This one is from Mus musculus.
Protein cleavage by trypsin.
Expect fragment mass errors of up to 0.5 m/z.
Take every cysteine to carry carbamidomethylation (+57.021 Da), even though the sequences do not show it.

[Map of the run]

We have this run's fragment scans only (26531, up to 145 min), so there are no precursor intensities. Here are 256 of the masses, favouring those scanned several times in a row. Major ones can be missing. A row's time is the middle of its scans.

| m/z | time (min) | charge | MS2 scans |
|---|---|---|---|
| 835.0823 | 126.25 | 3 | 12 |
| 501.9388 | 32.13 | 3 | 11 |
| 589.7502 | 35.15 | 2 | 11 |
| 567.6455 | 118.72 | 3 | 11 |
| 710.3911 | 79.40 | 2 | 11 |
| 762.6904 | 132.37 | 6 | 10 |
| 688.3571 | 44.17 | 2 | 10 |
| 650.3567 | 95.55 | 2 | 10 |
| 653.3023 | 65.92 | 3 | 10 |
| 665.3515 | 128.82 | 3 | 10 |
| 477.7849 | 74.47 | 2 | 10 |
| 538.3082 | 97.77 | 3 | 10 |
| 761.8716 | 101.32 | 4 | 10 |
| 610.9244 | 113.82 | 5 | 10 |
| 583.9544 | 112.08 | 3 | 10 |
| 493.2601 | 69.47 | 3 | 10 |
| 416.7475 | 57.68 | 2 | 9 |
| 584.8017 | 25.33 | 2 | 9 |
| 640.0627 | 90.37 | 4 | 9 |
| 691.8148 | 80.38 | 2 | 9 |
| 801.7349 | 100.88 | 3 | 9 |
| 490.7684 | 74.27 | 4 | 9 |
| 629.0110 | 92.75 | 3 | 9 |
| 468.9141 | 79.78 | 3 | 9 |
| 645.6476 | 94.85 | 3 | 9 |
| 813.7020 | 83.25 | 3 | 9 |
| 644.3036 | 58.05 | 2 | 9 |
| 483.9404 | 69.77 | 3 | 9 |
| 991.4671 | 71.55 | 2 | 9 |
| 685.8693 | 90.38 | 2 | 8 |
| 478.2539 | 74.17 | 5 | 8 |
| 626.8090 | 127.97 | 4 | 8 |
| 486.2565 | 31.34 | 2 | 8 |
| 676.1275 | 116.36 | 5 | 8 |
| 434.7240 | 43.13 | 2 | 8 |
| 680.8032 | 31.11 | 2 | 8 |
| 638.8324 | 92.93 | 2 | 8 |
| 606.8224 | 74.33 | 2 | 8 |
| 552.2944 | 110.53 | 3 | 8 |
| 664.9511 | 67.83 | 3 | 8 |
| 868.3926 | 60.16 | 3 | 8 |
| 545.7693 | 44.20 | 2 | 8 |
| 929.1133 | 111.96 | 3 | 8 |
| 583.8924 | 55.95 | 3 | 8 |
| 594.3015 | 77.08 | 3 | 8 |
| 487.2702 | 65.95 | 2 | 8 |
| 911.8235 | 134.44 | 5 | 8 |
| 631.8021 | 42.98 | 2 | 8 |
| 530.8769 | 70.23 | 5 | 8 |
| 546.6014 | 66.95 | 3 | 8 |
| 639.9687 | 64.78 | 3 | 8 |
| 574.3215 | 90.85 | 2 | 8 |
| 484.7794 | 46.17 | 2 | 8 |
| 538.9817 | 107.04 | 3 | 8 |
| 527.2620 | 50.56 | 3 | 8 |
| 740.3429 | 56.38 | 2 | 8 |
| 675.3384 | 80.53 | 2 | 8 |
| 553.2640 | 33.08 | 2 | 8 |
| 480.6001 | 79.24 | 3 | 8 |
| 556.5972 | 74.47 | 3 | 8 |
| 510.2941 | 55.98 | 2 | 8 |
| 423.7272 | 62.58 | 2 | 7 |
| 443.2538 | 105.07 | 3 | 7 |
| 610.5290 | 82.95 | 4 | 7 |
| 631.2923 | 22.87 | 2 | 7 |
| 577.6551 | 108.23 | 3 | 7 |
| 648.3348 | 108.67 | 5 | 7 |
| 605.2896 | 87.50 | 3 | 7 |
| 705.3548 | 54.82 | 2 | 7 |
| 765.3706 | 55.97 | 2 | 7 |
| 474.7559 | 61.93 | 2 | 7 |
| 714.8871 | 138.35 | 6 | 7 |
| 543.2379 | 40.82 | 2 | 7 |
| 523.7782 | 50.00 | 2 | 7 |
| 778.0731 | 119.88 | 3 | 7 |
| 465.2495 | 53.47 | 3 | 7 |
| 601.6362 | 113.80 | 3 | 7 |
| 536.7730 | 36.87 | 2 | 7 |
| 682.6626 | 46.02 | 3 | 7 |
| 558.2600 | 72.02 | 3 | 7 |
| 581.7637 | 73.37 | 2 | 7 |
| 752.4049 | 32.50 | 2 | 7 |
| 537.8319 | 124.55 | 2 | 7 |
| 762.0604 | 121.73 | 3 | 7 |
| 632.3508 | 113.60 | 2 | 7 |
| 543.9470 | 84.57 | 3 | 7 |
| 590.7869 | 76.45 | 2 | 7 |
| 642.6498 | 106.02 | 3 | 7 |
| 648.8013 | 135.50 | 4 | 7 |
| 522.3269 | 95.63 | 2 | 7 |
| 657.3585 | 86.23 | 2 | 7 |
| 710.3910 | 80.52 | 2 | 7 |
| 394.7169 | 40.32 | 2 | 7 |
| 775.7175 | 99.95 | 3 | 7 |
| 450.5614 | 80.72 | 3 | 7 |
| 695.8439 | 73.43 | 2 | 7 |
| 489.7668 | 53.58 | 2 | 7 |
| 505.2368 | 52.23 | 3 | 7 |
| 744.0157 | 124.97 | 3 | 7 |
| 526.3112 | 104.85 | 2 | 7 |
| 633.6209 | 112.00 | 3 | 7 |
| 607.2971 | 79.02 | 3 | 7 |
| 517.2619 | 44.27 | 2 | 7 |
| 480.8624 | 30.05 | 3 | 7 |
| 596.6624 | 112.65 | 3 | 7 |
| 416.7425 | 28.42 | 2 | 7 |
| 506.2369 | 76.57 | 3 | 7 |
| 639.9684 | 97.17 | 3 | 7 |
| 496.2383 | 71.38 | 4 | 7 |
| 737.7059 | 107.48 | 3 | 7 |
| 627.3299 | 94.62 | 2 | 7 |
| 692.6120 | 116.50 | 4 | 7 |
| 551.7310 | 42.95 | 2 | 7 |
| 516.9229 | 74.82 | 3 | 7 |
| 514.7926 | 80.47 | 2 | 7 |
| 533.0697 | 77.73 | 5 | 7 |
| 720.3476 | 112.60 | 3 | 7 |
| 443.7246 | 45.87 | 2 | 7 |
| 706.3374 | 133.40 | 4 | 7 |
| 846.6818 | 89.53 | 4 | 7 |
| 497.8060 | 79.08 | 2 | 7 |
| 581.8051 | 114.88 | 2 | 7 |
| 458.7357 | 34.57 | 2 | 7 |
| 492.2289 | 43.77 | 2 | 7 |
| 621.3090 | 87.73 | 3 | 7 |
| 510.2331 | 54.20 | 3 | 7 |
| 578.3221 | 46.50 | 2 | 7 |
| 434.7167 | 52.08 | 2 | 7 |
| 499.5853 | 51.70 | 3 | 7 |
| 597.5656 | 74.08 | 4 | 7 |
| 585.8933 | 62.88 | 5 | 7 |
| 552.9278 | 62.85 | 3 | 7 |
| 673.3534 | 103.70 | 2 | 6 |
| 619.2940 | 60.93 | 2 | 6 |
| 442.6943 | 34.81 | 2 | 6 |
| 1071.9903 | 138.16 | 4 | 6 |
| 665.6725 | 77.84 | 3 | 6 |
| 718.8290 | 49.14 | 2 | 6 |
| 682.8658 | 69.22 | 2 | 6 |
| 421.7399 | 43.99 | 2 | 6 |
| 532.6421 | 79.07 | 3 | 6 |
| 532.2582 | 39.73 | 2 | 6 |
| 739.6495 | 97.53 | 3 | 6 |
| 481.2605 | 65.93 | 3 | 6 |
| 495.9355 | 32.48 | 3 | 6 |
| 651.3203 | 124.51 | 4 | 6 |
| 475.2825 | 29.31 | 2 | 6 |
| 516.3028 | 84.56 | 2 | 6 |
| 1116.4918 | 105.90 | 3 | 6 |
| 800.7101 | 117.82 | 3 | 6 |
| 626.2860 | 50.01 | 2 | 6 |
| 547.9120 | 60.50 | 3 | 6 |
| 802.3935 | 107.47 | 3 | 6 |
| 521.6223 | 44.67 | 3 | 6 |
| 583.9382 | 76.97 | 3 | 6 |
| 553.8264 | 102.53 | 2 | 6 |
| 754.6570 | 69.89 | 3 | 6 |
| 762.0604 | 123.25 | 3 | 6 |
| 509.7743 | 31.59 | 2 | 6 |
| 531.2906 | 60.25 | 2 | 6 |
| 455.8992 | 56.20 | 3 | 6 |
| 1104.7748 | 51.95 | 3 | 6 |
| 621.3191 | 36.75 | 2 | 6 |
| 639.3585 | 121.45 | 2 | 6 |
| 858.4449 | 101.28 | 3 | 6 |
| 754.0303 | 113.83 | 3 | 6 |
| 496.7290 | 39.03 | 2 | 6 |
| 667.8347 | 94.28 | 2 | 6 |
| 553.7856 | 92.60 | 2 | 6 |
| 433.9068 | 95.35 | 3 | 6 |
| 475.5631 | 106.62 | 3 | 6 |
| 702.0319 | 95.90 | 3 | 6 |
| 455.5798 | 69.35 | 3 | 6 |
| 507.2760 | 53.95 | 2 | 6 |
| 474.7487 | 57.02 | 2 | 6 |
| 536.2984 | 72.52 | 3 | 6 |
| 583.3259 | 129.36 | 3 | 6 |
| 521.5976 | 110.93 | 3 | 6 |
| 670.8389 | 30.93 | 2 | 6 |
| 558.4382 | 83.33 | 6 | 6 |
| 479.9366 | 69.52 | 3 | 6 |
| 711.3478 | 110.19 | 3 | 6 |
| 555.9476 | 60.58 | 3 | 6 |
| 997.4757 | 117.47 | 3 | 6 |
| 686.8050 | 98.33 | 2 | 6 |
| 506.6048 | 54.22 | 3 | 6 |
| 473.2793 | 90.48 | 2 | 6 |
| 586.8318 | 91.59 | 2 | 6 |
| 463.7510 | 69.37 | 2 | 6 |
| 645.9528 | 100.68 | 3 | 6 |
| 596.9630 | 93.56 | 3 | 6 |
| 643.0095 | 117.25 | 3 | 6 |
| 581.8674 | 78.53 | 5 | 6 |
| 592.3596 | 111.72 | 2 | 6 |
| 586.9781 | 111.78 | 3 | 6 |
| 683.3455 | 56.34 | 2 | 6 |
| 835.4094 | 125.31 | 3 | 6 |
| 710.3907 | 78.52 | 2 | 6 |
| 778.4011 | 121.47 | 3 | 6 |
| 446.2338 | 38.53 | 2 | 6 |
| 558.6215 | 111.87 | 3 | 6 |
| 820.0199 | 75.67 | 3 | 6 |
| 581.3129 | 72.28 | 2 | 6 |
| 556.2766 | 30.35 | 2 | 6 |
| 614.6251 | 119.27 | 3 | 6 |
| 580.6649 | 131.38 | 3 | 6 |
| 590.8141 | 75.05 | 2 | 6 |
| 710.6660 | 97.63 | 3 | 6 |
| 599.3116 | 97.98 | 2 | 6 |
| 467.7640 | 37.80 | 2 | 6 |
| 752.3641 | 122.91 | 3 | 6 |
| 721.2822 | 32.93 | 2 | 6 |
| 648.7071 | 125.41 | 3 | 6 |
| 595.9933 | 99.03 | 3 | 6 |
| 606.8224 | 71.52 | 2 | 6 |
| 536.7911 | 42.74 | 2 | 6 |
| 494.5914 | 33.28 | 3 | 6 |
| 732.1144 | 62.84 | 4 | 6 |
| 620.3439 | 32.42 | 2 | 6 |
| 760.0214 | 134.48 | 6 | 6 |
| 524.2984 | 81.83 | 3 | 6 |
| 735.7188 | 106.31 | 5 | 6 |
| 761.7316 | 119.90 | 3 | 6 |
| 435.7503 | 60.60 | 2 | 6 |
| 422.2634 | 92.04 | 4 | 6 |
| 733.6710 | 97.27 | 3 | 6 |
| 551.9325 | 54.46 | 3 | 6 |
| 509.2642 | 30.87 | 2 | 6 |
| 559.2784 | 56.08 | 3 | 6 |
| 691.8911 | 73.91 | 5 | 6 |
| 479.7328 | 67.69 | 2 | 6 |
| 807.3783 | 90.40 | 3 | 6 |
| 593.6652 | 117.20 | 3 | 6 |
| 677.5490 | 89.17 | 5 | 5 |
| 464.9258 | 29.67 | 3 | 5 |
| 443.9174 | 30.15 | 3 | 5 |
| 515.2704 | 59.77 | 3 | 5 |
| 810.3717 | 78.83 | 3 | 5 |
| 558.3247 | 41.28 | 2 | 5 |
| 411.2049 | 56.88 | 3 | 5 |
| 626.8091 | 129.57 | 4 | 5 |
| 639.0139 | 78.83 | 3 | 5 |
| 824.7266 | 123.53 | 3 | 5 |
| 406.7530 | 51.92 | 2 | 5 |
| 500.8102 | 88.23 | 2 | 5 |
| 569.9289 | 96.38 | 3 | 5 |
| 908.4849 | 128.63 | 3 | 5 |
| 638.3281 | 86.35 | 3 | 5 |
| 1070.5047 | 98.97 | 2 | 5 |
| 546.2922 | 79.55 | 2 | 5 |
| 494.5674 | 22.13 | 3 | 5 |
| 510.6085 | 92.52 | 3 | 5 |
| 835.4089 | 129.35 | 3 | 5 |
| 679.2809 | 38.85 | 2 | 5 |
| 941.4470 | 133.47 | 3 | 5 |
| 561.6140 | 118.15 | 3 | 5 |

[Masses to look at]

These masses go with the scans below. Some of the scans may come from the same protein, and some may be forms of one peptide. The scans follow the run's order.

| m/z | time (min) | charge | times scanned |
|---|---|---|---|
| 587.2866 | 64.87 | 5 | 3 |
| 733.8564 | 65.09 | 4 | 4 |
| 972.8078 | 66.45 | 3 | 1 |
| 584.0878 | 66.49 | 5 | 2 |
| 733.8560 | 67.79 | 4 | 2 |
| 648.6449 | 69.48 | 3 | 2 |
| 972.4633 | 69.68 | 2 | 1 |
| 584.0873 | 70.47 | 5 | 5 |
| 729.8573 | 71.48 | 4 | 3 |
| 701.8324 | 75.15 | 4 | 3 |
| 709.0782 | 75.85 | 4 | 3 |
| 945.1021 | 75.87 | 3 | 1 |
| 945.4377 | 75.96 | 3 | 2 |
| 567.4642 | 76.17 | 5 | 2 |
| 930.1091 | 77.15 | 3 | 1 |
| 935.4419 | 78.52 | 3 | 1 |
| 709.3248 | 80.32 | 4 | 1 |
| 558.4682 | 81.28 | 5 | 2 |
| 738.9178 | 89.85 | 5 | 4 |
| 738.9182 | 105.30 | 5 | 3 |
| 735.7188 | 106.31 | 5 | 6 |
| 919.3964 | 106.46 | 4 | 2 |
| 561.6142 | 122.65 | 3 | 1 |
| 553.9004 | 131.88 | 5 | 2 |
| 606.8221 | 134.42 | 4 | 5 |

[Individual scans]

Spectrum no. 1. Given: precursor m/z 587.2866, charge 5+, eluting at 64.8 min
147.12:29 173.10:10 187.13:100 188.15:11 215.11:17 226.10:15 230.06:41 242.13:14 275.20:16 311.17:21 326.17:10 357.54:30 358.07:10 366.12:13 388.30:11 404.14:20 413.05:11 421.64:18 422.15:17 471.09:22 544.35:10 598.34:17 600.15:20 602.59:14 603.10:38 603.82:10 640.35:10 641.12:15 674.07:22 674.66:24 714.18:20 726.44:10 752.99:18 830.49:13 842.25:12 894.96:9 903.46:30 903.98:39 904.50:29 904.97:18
Likeliest peptide: YM[Oxidation]CENQATISSKLQTCCDKPLLKK (prob. 99%)
Source protein: Albumin (Alb, P07724)
Annotation:
147.12 y1
275.20 y2
311.17 b2
388.30 y3
471.09 b3
598.34 y5
600.15 b4
603.10 y15^3
714.18 b5
726.44 y6
842.25 b6
903.98 y15^2

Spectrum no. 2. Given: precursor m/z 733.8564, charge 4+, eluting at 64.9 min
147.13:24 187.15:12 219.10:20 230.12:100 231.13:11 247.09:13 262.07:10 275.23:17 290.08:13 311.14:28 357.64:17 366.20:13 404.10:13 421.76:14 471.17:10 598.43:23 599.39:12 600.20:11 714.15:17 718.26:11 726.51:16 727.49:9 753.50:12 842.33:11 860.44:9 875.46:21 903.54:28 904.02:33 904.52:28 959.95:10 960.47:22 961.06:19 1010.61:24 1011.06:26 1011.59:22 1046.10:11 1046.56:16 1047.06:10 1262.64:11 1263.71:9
Same neutral mass as scan 1, at another charge and at about the same time. Recurring here: scan 1's b3, b5, b6, y1, y2, y5, y6 and y15^2.
Likeliest peptide: YM[Oxidation]CENQATISSKLQTCCDKPLLKK (prob. 99%)
Source protein: Albumin (Alb, P07724)
Annotation:
147.13 y1
275.23 y2
311.14 b2
357.64 b5^2
421.76 b6^2 or y7^2
471.17 b3
598.43 y5
714.15 b5
726.51 y6
727.49 y6 iso1
842.33 b6
860.44 y14^2
903.54 y15^2
960.47 y16^2
1010.61 y17^2
1046.10 y18^2
1262.64 y10
1263.71 y10 iso1

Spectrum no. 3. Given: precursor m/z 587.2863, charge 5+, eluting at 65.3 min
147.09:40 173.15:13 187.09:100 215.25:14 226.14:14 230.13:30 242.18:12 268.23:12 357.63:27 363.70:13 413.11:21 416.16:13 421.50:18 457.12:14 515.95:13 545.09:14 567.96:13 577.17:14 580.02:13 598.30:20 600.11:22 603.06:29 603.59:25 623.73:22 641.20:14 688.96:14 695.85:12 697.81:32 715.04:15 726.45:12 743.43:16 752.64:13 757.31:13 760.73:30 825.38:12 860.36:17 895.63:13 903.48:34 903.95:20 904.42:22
Same neutral mass as scan 2, in a different charge state and at about the same time. Recurring here: that scan's y1, y5, y6, y14^2 and y15^2.
Likeliest peptide: YM[Oxidation]CENQATISSKLQTCCDKPLLKK (prob. 90%)
Source protein: Albumin (Alb, P07724)
Annotation:
147.09 y1
363.70 y6^2
421.50 y7^2 or b6^2
598.30 y5
600.11 b4
695.85 y11^2
697.81 y18^3
726.45 y6
752.64 y12^2
860.36 y14^2
903.48 y15^2

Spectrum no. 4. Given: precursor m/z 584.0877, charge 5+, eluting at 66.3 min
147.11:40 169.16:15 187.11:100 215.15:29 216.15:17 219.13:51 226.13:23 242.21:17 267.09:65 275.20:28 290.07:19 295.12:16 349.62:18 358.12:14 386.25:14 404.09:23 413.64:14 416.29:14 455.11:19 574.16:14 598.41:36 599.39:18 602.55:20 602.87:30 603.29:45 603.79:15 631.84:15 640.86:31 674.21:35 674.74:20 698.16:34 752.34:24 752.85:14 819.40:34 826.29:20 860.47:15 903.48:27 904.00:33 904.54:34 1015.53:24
Against scan 3, this peptide measures about 15.99 Da lighter. Shared peaks include that scan's y1, y5, y12^2 and y15^2.
Likeliest peptide: YMCENQATISSKLQTCCDKPLLKK (prob. 90%)
Source protein: Albumin (Alb, P07724)
Annotation:
147.11 y1
267.09 a2
275.20 y2
295.12 b2
349.62 b5^2
413.64 b6^2
455.11 b3
598.41 y5
599.39 y5 iso1
602.87 y15^3
631.84 y10^2
674.21 y17^3
698.16 b5
752.34 y12^2
826.29 b6
903.48 y15^2

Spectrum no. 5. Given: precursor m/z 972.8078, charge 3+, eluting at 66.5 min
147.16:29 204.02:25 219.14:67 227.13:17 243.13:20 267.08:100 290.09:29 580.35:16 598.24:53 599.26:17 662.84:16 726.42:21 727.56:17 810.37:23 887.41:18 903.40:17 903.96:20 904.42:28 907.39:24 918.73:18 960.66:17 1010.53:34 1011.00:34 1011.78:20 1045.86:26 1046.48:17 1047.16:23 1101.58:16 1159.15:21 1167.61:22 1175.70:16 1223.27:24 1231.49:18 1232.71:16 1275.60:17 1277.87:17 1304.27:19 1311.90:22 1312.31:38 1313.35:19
The same neutral mass as scan 4, in a different charge state and at about the same time. Shared peaks include scan 4's y1, y5 and y15^2.
Likeliest peptide: YMCENQATISSKLQTCCDKPLLKK (prob. 90%)
Source protein: Albumin (Alb, P07724)
Annotation:
147.16 y1
267.08 a2
580.35 y5-18
598.24 y5
599.26 y5 iso1
726.42 y6
903.96 y15^2
1011.00 y17^2
1045.86 y18^2
1167.61 y20^2
1231.49 y21^2
1311.90 y22^2

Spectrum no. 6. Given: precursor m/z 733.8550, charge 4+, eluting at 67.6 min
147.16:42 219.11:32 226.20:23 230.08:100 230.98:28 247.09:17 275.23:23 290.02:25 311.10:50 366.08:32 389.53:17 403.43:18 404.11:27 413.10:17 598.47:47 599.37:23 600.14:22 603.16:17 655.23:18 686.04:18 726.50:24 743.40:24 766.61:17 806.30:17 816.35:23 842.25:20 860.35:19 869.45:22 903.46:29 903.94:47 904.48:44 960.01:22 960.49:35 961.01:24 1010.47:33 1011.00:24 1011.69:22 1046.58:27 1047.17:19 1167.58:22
Same neutral mass as scan 3, in a different charge state, but 2 min later. Shared peaks include scan 3's y1, y5, y6, y14^2 and y15^2.
Likeliest peptide: YM[Oxidation]CENQATISSKLQTCCDKPLLKK (prob. 99%)
Source protein: Albumin (Alb, P07724)
Annotation:
147.16 y1
275.23 y2
311.10 b2
598.47 y5
599.37 y5 iso1
726.50 y6
743.40 y12-18^2
816.35 y13^2
842.25 b6
860.35 y14^2
903.94 y15^2
960.49 y16^2
1010.47 y17^2
1167.58 y20^2

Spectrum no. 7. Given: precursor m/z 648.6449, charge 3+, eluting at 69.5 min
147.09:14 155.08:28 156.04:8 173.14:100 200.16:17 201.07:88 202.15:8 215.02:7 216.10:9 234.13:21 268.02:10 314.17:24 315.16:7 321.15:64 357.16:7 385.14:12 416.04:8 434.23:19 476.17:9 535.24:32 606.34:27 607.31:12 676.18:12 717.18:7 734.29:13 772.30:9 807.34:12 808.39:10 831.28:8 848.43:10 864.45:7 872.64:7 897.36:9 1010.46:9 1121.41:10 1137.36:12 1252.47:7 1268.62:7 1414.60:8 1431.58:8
Likeliest peptide: AELAKYMCENQATISSK (prob. 99%)
Source protein: Albumin (Alb, P07724)
Annotation:
147.09 y1
173.14 a2
201.07 b2
216.10 y2-18
234.13 y2
268.02 y5^2
314.17 b3
321.15 y3
357.16 a4
385.14 b4
434.23 y4
535.24 y5
606.34 y6
607.31 y6 iso1
734.29 y7
807.34 b7
848.43 y8
872.64 y15^2
1137.36 y10
1268.62 y11
1414.60 y12-17
1431.58 y12

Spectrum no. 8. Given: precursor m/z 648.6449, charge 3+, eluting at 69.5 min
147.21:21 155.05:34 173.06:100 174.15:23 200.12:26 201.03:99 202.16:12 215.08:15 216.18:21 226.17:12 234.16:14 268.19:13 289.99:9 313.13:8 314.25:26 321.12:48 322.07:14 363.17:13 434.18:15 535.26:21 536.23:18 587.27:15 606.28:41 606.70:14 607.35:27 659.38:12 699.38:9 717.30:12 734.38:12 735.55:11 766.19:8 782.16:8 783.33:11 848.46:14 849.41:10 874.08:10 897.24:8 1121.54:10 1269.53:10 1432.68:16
Same precursor as scan 7 and at about the same time. Shared peaks include that scan's y2, y3, y4, y5, y5^2, y6, y7 and y8.
Likeliest peptide: AELAKYMCENQATISSK (prob. 99%)
Source protein: Albumin (Alb, P07724)
Annotation:
147.21 y1
173.06 a2
201.03 b2
216.18 y2-18
234.16 y2
268.19 y5^2
314.25 b3
321.12 y3
434.18 y4
535.26 y5
606.28 y6
659.38 b6-17
717.30 y7-17
734.38 y7
848.46 y8
849.41 y8 iso1

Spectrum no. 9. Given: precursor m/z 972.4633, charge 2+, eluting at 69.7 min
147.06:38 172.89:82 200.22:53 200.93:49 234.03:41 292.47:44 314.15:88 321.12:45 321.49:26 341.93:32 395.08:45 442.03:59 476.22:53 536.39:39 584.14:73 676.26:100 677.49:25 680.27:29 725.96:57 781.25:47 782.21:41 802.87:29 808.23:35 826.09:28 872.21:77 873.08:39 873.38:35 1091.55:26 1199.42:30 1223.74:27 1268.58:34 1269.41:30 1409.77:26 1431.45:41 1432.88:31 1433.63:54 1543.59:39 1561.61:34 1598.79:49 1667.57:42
Same neutral mass as scan 7, at another charge and at about the same time. Shared peaks include that scan's b2, b3, y1, y2, y3, y11, y12 and y15^2.
Likeliest peptide: AELAKYMCENQATISSK (prob. 99%)
Source protein: Albumin (Alb, P07724)
Annotation:
147.06 y1
172.89 a2
200.93 b2
234.03 y2
314.15 b3
321.12 y3
676.26 b6
872.21 y15^2
1268.58 y11
1269.41 y11 iso1
1431.45 y12

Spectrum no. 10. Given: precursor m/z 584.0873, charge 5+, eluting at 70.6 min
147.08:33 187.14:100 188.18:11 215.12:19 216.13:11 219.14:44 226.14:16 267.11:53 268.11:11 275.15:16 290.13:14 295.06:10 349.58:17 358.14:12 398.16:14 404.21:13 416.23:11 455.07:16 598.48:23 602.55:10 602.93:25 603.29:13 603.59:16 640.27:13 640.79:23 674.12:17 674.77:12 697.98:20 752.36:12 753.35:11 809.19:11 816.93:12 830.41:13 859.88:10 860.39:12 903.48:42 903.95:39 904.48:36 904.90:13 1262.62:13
Same neutral mass as scan 5, in a different charge state, but 4 min later. Recurring here: scan 5's y1, y5 and y15^2.
Likeliest peptide: YMCENQATISSKLQTCCDKPLLKK (prob. 99%)
Source protein: Albumin (Alb, P07724)
Annotation:
147.08 y1
267.11 a2
275.15 y2
295.06 b2
349.58 b5^2
455.07 b3
598.48 y5
602.93 y15^3
640.27 y16^3
674.12 y17^3
752.36 y12^2
809.19 b6-17
816.93 y13^2
860.39 y14^2
903.48 y15^2
1262.62 y10

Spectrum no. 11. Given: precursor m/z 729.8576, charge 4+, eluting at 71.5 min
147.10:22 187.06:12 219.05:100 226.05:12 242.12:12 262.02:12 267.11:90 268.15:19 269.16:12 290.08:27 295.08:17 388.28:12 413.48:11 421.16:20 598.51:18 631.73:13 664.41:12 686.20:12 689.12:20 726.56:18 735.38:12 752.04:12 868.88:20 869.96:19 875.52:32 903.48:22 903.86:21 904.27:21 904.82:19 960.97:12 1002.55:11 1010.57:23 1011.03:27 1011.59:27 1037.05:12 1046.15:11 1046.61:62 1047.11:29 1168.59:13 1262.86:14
Same neutral mass as scan 5, at another charge, but 5 min later. Recurring here: scan 5's y1, y5, y6, y15^2, y17^2 and y18^2.
Likeliest peptide: YMCENQATISSKLQTCCDKPLLKK (prob. 90%)
Source protein: Albumin (Alb, P07724)
Annotation:
147.10 y1
267.11 a2
295.08 b2
388.28 y3
598.51 y5
726.56 y6
903.48 y15^2
1011.03 y17^2
1037.05 y18-18^2
1046.15 y18^2

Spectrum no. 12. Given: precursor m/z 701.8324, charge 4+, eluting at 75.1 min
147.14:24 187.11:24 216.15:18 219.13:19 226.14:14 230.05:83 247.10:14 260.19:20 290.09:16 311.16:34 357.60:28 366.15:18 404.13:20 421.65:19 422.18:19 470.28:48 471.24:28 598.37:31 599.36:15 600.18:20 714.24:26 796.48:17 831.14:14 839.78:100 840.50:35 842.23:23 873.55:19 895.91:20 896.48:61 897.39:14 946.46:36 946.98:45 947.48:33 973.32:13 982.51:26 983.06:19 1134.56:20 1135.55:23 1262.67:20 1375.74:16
Against scan 6, the neutral mass is about 128.09 Da lighter. Shared peaks include that scan's b2, b6 and y1. Shifted by that mass, divided by the ion's charge: that scan's y5 to 470.28 (y4 here), y6 to 598.37 (y5 here), y15^2 to 839.78 (y14^2 here).
Likeliest peptide: YM[Oxidation]CENQATISSKLQTCCDKPLLK (prob. 99%)
Source protein: Albumin (Alb, P07724)
Annotation:
147.14 y1
187.11 y3^2
260.19 y2
311.16 b2
357.60 b5^2 or y6^2
421.65 b6^2
470.28 y4
598.37 y5
599.36 y5 iso1
600.18 b4
714.24 b5
839.78 y14^2
842.23 b6
873.55 y7
895.91 y15^2
946.98 y16^2
982.51 y17^2
1134.56 y9
1262.67 y10
1375.74 y11

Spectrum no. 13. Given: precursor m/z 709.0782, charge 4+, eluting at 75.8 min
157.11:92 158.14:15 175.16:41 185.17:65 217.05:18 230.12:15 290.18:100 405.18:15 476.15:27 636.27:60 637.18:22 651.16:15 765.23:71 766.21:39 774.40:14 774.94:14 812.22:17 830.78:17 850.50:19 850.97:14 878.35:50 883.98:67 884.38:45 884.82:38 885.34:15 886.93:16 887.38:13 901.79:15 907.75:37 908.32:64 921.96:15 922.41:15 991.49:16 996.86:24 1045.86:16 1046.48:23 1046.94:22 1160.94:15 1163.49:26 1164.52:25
Likeliest peptide: LATDLTKVNKECCHGDLLECADDR (prob. 99%)
Source protein: Albumin (Alb, P07724)
Annotation:
157.11 y1-18 or a2
175.16 y1
185.17 b2
290.18 y2
405.18 y3
476.15 y4
636.27 y5
637.18 y5 iso1
765.23 y6
766.21 y6 iso1
774.40 y19^3
878.35 y7
883.98 y22^3
887.38 b23^3
907.75 y23^3
921.96 b16^2
991.49 y8
996.86 y16^2
1045.86 y17^2
1160.94 y19^2
1163.49 y10

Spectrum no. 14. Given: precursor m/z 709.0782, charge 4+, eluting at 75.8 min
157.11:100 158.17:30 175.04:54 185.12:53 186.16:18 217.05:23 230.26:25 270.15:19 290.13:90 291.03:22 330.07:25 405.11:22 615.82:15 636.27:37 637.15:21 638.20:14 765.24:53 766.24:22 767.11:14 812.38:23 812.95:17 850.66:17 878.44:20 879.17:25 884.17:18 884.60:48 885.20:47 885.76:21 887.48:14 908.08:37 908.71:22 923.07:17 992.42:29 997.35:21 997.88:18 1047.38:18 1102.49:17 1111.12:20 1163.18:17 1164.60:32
Same precursor as scan 13 and at about the same time. Shared peaks include that scan's b2, y1, y2, y3, y5, y6 and y7.
Likeliest peptide: LATDLTKVNKECCHGDLLECADDR (prob. 90%)
Source protein: Albumin (Alb, P07724)
Annotation:
157.11 a2 or y1-18
175.04 y1
185.12 b2
290.13 y2
405.11 y3
636.27 y5
765.24 y6
766.24 y6 iso1
878.44 y7

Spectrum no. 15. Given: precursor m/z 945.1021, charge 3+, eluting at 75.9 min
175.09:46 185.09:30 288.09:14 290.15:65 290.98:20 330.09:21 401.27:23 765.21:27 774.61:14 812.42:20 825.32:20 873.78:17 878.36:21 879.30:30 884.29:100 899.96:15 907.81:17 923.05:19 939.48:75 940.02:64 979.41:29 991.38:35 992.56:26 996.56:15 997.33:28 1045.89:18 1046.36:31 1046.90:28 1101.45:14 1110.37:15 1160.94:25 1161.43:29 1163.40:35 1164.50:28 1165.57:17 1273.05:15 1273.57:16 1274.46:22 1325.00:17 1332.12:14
The same neutral mass as scan 13, in a different charge state and at about the same time. Recurring here: that scan's y1, y2, y6, y7, y8, y10, y16^2 and y19^2.
Likeliest peptide: LATDLTKVNKECCHGDLLECADDR (prob. 99%)
Source protein: Albumin (Alb, P07724)
Annotation:
175.09 y1
185.09 b2
290.15 y2
401.27 b4
765.21 y6
878.36 y7
991.38 y8
992.56 y8 iso1
996.56 y16^2
1046.36 y17^2
1101.45 y18-17^2 or y18-18^2
1110.37 y18^2
1160.94 y19^2
1163.40 y10
1164.50 y10 iso1
1273.05 b22^2
1274.46 y21^2
1325.00 y22^2

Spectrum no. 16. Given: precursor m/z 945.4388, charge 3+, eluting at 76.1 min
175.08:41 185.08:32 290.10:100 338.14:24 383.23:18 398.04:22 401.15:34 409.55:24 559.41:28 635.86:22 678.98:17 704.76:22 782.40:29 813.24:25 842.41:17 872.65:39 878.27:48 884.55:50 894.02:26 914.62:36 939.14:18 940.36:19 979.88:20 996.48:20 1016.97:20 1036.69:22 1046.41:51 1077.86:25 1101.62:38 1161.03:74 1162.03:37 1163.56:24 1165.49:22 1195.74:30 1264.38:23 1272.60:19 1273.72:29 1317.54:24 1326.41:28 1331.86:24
Likeliest peptide: LATDLTKVNKECCHGDLLECADDR at M+1 (prob. 90%)
Source protein: Albumin (Alb, P07724)
Annotation:
175.08 y1
185.08 b2
290.10 y2
383.23 y6^2 or b4-18
401.15 b4
842.41 b8
878.27 y7
996.48 y16^2
1046.41 y17^2
1163.56 y10
1272.60 b22^2

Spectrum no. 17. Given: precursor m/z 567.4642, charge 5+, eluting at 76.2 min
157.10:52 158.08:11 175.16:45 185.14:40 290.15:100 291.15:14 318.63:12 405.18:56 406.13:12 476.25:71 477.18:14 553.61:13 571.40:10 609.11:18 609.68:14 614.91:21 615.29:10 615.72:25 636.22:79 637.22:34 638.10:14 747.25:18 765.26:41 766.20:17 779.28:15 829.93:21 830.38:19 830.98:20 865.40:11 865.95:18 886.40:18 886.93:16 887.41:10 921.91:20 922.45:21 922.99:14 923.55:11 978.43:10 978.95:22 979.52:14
The same neutral mass as scan 15, in a different charge state and at about the same time. Recurring here: scan 15's b2, y1, y2 and y6.
Likeliest peptide: LATDLTKVNKECCHGDLLECADDR (prob. 90%)
Source protein: Albumin (Alb, P07724)
Annotation:
157.10 a2 or y1-18
175.16 y1
185.14 b2
290.15 y2
318.63 y5^2
405.18 y3
406.13 y3 iso1
476.25 y4
477.18 y4 iso1
615.29 b6
636.22 y5
637.22 y5 iso1
747.25 y6-18
765.26 y6
766.20 y6 iso1
921.91 b16^2
978.95 b17^2

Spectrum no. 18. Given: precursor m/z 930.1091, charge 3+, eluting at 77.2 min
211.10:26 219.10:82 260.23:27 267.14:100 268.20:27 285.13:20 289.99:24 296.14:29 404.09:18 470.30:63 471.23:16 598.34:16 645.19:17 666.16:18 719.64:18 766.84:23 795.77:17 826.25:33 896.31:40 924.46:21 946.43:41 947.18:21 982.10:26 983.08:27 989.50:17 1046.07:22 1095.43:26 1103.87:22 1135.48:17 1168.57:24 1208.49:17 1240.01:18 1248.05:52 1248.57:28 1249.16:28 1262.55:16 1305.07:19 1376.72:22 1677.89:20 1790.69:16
Against scan 12, the neutral mass is about 16.00 Da lighter. The peaks in common include scan 12's y2, y4, y5, y10, y15^2 and y17^2. Moved by the same mass: that scan's b6 to 826.25.
Likeliest peptide: YMCENQATISSKLQTCCDKPLLK (prob. 99%)
Source protein: Albumin (Alb, P07724)
Annotation:
260.23 y2
267.14 a2
470.30 y4
471.23 y4 iso1
598.34 y5
795.77 y13^2
826.25 b6
896.31 y15^2
924.46 p-18^3
946.43 y16^2
982.10 y17^2
1046.07 y18^2
1208.49 b20^2
1248.05 y21^2
1262.55 y10
1677.89 y14

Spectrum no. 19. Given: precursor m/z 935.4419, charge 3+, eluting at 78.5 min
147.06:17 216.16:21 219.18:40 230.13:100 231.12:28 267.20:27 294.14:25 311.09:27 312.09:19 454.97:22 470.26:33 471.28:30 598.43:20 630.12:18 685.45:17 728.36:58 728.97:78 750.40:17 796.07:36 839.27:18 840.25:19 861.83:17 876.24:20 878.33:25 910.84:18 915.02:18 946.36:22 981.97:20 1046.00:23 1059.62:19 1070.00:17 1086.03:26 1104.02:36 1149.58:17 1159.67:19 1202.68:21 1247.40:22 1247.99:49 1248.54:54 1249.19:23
The same neutral mass as scan 12, at another charge, but 3 min later. The peaks in common include that scan's b2, y1, y4 and y5.
Likeliest peptide: YM[Oxidation]CENQATISSKLQTCCDKPLLK (prob. 90%)
Source protein: Albumin (Alb, P07724)
Annotation:
147.06 y1
311.09 b2
470.26 y4
598.43 y5
796.07 y13^2
839.27 y14^2
946.36 y16^2
981.97 y17^2
1046.00 y18^2
1104.02 b18^2
1247.99 y21^2

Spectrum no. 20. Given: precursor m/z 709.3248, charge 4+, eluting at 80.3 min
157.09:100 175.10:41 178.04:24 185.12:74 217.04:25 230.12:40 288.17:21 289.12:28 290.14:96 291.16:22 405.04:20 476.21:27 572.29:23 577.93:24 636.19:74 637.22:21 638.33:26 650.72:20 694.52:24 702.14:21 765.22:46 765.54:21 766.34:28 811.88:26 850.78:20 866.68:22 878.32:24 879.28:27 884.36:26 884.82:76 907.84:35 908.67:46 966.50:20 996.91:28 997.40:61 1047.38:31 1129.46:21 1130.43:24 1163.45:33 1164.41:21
Compared with scan 17, this peptide measures about 0.99 Da heavier. The peaks in common include that scan's b2, y1, y2, y3, y4, y5 and y6.
Likeliest peptide: LATDLTKVN[Deamidated]KECCHGDLLECADDR (prob. 90%)
Source protein: Albumin (Alb, P07724)
Annotation:
157.09 a2 or y1-18
175.10 y1
185.12 b2
290.14 y2
405.04 y3
476.21 y4
636.19 y5
637.22 y5 iso1
650.72 y11^2
765.22 y6
878.32 y7
884.36 y22^3
907.84 y23^3
997.40 y16^2
1163.45 y10
1164.41 y10 iso1

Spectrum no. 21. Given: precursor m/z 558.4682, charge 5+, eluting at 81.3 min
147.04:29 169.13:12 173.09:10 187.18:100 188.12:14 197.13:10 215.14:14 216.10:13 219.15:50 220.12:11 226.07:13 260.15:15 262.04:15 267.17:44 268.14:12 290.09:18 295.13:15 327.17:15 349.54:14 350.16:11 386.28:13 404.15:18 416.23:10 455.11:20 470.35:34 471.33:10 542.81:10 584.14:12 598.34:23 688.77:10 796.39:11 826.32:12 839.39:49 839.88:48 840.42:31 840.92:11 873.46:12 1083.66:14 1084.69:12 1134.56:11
The same neutral mass as scan 18, at another charge, but 4 min later. The peaks in common include scan 18's b6, y2, y4 and y5.
Likeliest peptide: YMCENQATISSKLQTCCDKPLLK (prob. 99%)
Source protein: Albumin (Alb, P07724)
Annotation:
147.04 y1
187.18 y3^2
260.15 y2
267.17 a2
295.13 b2
455.11 b3
470.35 y4
471.33 y4 iso1
584.14 b4
598.34 y5
688.77 y11^2
796.39 y13^2
826.32 b6
839.39 y14^2
873.46 y7
1134.56 y9

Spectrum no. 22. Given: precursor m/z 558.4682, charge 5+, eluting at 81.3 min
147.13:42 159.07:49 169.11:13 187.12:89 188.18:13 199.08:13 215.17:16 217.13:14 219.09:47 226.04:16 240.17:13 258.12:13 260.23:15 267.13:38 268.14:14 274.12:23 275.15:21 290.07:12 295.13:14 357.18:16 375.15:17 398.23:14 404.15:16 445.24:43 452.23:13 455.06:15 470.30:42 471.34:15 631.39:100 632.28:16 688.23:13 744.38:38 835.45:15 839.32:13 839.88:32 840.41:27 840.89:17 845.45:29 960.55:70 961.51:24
Same precursor as scan 21 and at about the same time. Recurring here: that scan's b2, b3, y1, y2, y3^2, y4 and y14^2.
Likeliest peptide: YMCENQATISSKLQTCCDKPLLK (prob. 90%)
Source protein: Albumin (Alb, P07724)
Annotation:
147.13 y1
187.12 y3^2
260.23 y2
267.13 a2
295.13 b2
357.18 y6^2
452.23 y4-18
455.06 b3
470.30 y4
471.34 y4 iso1
631.39 y16^3
688.23 y11^2
839.88 y14^2

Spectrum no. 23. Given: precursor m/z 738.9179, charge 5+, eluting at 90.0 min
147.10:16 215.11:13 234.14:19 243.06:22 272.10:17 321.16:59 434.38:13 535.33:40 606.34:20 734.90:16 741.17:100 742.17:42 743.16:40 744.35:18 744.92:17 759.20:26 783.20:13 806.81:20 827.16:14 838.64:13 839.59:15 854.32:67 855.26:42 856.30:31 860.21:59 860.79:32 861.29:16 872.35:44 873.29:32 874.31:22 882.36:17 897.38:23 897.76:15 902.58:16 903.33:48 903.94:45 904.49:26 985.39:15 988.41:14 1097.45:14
Relative to scan 7, the neutral mass is about 1746.64 Da heavier. The peaks in common include that scan's y1, y2, y3, y4, y5 and y6.
Likeliest peptide: ECCHGDLLECADDRAELAKYM[Oxidation]CENQATISSK (prob. 90%)
Source protein: Albumin (Alb, P07724)
Annotation:
147.10 y1
234.14 y2
272.10 b2-18
321.16 y3
434.38 y4
535.33 y5
606.34 y6
741.17 b6-18
742.17 b6-18 iso1
759.20 b6
854.32 b7-18
855.26 b7-18 iso1
872.35 b7
985.39 b8
1097.45 b9-17

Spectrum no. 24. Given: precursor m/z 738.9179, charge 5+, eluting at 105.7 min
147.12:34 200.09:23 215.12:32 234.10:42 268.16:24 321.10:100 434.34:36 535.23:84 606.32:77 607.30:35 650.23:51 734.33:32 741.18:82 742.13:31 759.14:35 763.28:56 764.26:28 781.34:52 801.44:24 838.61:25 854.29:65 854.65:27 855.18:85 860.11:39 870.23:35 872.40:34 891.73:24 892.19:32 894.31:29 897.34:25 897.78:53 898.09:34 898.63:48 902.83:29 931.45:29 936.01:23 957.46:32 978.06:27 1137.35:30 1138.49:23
Same precursor as scan 23, but 16 min later. Shared peaks include that scan's b6, b7, y1, y2, y3, y4, y5 and y6.
Likeliest peptide: ECCHGDLLECADDRAELAKYM[Oxidation]CENQATISSK (prob. 90%)
Source protein: Albumin (Alb, P07724)
Annotation:
147.12 y1
234.10 y2
268.16 y5^2
321.10 y3
434.34 y4
535.23 y5
606.32 y6
607.30 y6 iso1
734.33 y7
741.18 b6-18
742.13 b6-18 iso1
759.14 b6
854.29 b7-18
872.40 b7
902.83 y23^3
936.01 y16-18^2
978.06 y25^3
1137.35 y10
1138.49 y10 iso1

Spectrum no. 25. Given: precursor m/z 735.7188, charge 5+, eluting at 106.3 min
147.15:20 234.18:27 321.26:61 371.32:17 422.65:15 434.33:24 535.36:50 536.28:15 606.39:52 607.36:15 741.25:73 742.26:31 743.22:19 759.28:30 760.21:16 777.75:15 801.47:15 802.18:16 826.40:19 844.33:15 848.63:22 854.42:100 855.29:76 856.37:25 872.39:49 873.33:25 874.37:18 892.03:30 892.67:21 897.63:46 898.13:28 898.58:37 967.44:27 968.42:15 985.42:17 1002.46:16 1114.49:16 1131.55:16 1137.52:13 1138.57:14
Against scan 23, this peptide measures about 16.00 Da lighter. The peaks in common include that scan's b7, b8, y1, y2, y3, y4, y5 and y6.
Likeliest peptide: ECCHGDLLECADDRAELAKYMCENQATISSK (prob. 90%)
Source protein: Albumin (Alb, P07724)
Annotation:
147.15 y1
234.18 y2
321.26 y3
434.33 y4
535.36 y5
536.28 y5 iso1
606.39 y6
607.36 y6 iso1
741.25 b6-18
742.26 b6-18 iso1
759.28 b6
760.21 b6 iso1
777.75 y20^3
801.47 y21^3
844.33 a7
854.42 y22^3 or b7-18
872.39 b7
873.33 b7 iso1
897.63 y23^3
967.44 b8-18
968.42 b8-18 iso1
985.42 b8
1114.49 b9
1137.52 y10

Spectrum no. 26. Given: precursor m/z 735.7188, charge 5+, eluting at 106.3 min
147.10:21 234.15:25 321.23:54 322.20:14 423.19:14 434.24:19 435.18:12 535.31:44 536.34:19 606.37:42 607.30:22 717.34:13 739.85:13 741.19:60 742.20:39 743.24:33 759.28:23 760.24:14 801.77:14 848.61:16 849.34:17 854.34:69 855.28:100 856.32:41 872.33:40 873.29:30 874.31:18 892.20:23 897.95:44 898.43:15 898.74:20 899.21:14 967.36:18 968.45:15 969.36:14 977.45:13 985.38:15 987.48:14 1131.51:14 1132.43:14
Same precursor as scan 25 and at about the same time. Shared peaks include scan 25's b7, b8, y1, y2, y3, y4, y5 and y6.
Likeliest peptide: ECCHGDLLECADDRAELAKYMCENQATISSK (prob. 90%)
Source protein: Albumin (Alb, P07724)
Annotation:
147.10 y1
234.15 y2
321.23 y3
434.24 y4
535.31 y5
536.34 y5 iso1
606.37 y6
607.30 y6 iso1
717.34 y7-17
741.19 b6-18
759.28 b6
760.24 b6 iso1
854.34 b7-18 or y22^3
872.33 b7
967.36 b8-18
977.45 y9
985.38 b8

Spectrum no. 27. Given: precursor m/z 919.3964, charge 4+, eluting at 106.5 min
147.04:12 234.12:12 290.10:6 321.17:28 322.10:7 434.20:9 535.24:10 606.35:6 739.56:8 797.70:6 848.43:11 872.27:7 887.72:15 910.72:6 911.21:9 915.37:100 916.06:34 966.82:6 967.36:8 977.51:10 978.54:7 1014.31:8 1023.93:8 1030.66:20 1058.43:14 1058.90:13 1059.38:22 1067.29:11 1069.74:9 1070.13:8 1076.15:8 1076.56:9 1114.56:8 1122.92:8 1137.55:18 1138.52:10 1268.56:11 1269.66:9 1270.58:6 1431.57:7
The same neutral mass as scan 25, at another charge and at about the same time. Shared peaks include that scan's b9, y1, y2, y3, y4, y5, y6 and y10.
Likeliest peptide: ECCHGDLLECADDRAELAKYMCENQATISSK (prob. 99%)
Source protein: Albumin (Alb, P07724)
Annotation:
147.04 y1
234.12 y2
290.10 b2
321.17 y3
434.20 y4
535.24 y5
606.35 y6
848.43 y8
872.27 b7
967.36 b8-18
977.51 y9
978.54 y9 iso1
1023.93 b25^3
1058.43 b18^2
1070.13 y28-18^3 or y28-17^3
1076.15 y28^3
1114.56 b9
1122.92 b19^2
1137.55 y10
1138.52 y10 iso1
1268.56 y11
1431.57 y12

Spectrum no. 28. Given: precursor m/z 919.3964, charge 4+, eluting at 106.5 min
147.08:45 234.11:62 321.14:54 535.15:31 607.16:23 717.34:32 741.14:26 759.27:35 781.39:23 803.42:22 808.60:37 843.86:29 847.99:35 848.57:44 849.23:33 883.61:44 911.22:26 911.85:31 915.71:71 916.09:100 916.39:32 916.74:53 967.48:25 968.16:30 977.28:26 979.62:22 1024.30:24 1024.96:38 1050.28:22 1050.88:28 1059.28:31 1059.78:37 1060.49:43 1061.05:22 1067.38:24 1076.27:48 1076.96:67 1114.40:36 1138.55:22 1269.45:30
Same precursor as scan 27 and at about the same time. Shared peaks include that scan's b9, y1, y2, y3, y5 and y9.
Likeliest peptide: ECCHGDLLECADDRAELAKYMCENQATISSK (prob. 90%)
Source protein: Albumin (Alb, P07724)
Annotation:
147.08 y1
234.11 y2
321.14 y3
535.15 y5
717.34 y7-17
741.14 b6-18
759.27 b6
803.42 b20^3
977.28 y9
1050.88 y18^2
1114.40 b9
1269.45 b21^2

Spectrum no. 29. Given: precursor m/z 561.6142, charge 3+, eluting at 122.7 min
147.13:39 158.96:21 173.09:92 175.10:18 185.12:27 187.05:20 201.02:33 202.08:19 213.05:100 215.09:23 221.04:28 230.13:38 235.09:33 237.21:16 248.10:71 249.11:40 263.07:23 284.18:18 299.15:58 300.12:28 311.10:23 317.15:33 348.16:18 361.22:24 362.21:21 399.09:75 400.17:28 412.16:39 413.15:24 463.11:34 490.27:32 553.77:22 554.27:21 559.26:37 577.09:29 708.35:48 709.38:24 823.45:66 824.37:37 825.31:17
Likeliest peptide: LSQTFPN[Deamidated]ADFAEITK (prob. 90%)
Source protein: Albumin (Alb, P07724)
Annotation:
147.13 y1
173.09 a2
201.02 b2
248.10 y2
311.10 b3-18
361.22 y3
412.16 y7^2 or b4-18
490.27 y4
553.77 y10^2
559.26 b5-18
708.35 y6
709.38 y6 iso1
823.45 y7
824.37 y7 iso1

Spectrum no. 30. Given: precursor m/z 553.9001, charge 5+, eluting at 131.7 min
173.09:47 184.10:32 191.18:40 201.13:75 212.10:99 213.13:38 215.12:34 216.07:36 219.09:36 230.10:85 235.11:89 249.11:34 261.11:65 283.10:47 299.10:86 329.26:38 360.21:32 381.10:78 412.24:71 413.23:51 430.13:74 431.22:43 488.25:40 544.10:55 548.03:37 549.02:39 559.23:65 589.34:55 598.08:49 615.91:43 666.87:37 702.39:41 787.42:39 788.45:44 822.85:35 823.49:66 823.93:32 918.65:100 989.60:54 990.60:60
Likeliest peptide: LSQTFPNADFAEITKLATDLTKVNK (prob. 99%)
Source protein: Albumin (Alb, P07724)
Annotation:
173.09 a2
201.13 b2
261.11 y2
329.26 b3
360.21 y3
430.13 b4
488.25 y4
589.34 y5
666.87 y12^2
702.39 y6
787.42 y14^2
788.45 b7
822.85 y15^2
918.65 y8
989.60 y9 or y18^2

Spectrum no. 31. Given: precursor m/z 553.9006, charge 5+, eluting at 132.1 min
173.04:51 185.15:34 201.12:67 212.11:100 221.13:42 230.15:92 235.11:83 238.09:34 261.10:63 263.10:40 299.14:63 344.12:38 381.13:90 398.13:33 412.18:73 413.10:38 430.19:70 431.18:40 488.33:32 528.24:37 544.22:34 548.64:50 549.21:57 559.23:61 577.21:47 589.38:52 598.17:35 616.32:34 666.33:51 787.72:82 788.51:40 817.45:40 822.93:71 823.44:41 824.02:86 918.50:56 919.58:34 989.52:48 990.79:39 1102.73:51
Same precursor as scan 30 and at about the same time. Shared peaks include scan 30's b2, b4, y2, y4, y5, y8, y14^2 and y15^2.
Likeliest peptide: LSQTFPNADFAEITKLATDLTKVNK (prob. 99%)
Source protein: Albumin (Alb, P07724)
Annotation:
173.04 a2
201.12 b2
261.10 y2
412.18 b4-18
430.19 b4
488.33 y4
559.23 b5-18
577.21 b5
589.38 y5
598.17 y16^3
666.33 y12^2
787.72 y14^2
817.45 y7
822.93 y15^2
918.50 y8
919.58 y8 iso1
989.52 y9
1102.73 y10

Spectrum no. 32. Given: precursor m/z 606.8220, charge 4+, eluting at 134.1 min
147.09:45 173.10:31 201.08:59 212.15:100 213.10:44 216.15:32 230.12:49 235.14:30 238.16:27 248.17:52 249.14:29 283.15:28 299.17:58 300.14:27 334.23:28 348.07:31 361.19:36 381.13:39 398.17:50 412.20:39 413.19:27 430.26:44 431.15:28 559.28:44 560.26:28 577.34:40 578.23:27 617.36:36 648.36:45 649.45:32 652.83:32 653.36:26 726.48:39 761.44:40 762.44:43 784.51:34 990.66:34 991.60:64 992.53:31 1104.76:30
Compared with scan 30, the neutral mass is about 341.21 Da lighter. The peaks in common include scan 30's b2 and b4. Shifted by that mass: that scan's y4 to 147.09 (y1 here), y5 to 248.17 (y2 here), y6 to 361.19 (y3 here).
Likeliest peptide: LSQTFPNADFAEITKLATDLTK (prob. 99%)
Source protein: Albumin (Alb, P07724)
Annotation:
147.09 y1
173.10 a2
201.08 b2
248.17 y2
361.19 y3
430.26 b4
559.28 b5-18 or y5-18
577.34 y5 or b5
617.36 y11^2
648.36 y6
761.44 y7
990.66 y9

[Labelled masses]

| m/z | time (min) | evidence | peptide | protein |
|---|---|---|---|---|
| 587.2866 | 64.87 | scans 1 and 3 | YM[Oxidation]CENQATISSKLQTCCDKPLLKK | Alb |
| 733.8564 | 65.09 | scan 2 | YM[Oxidation]CENQATISSKLQTCCDKPLLKK | Alb |
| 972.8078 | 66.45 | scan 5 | YMCENQATISSKLQTCCDKPLLKK | Alb |
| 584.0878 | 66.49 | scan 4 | YMCENQATISSKLQTCCDKPLLKK | Alb |
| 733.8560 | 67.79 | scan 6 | YM[Oxidation]CENQATISSKLQTCCDKPLLKK | Alb |
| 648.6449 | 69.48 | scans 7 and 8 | AELAKYMCENQATISSK | Alb |
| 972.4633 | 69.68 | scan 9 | AELAKYMCENQATISSK | Alb |
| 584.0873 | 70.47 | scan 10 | YMCENQATISSKLQTCCDKPLLKK | Alb |
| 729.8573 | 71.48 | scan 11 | YMCENQATISSKLQTCCDKPLLKK | Alb |
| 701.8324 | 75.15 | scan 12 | YM[Oxidation]CENQATISSKLQTCCDKPLLK | Alb |
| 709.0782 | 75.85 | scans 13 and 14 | LATDLTKVNKECCHGDLLECADDR | Alb |
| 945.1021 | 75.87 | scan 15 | LATDLTKVNKECCHGDLLECADDR | Alb |
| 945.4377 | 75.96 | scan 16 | LATDLTKVNKECCHGDLLECADDR at M+1 | Alb |
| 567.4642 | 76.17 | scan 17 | LATDLTKVNKECCHGDLLECADDR | Alb |
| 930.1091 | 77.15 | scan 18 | YMCENQATISSKLQTCCDKPLLK | Alb |
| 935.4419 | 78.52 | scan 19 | YM[Oxidation]CENQATISSKLQTCCDKPLLK | Alb |
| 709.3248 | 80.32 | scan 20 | LATDLTKVN[Deamidated]KECCHGDLLECADDR | Alb |
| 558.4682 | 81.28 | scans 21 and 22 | YMCENQATISSKLQTCCDKPLLK | Alb |
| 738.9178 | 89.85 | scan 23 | ECCHGDLLECADDRAELAKYM[Oxidation]CENQATISSK | Alb |
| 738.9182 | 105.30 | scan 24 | ECCHGDLLECADDRAELAKYM[Oxidation]CENQATISSK | Alb |
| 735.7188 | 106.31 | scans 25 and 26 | ECCHGDLLECADDRAELAKYMCENQATISSK | Alb |
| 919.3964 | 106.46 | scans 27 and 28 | ECCHGDLLECADDRAELAKYMCENQATISSK | Alb |
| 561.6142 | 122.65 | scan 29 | LSQTFPN[Deamidated]ADFAEITK | Alb |
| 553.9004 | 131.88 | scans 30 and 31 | LSQTFPNADFAEITKLATDLTKVNK | Alb |
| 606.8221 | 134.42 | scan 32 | LSQTFPNADFAEITKLATDLTK | Alb |

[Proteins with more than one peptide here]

- Scans 1, 2, 3, 4, 5, 6, 7, 8, 9, 10, 11, 12, 13, 14, 15, 16, 17, 18, 19, 20, 21, 22, 23, 24, 25, 26, 27, 28, 29, 30, 31 and 32: 8 peptides of Albumin (Alb, P07724). These scans cover residues 243-310 of its 608 residues.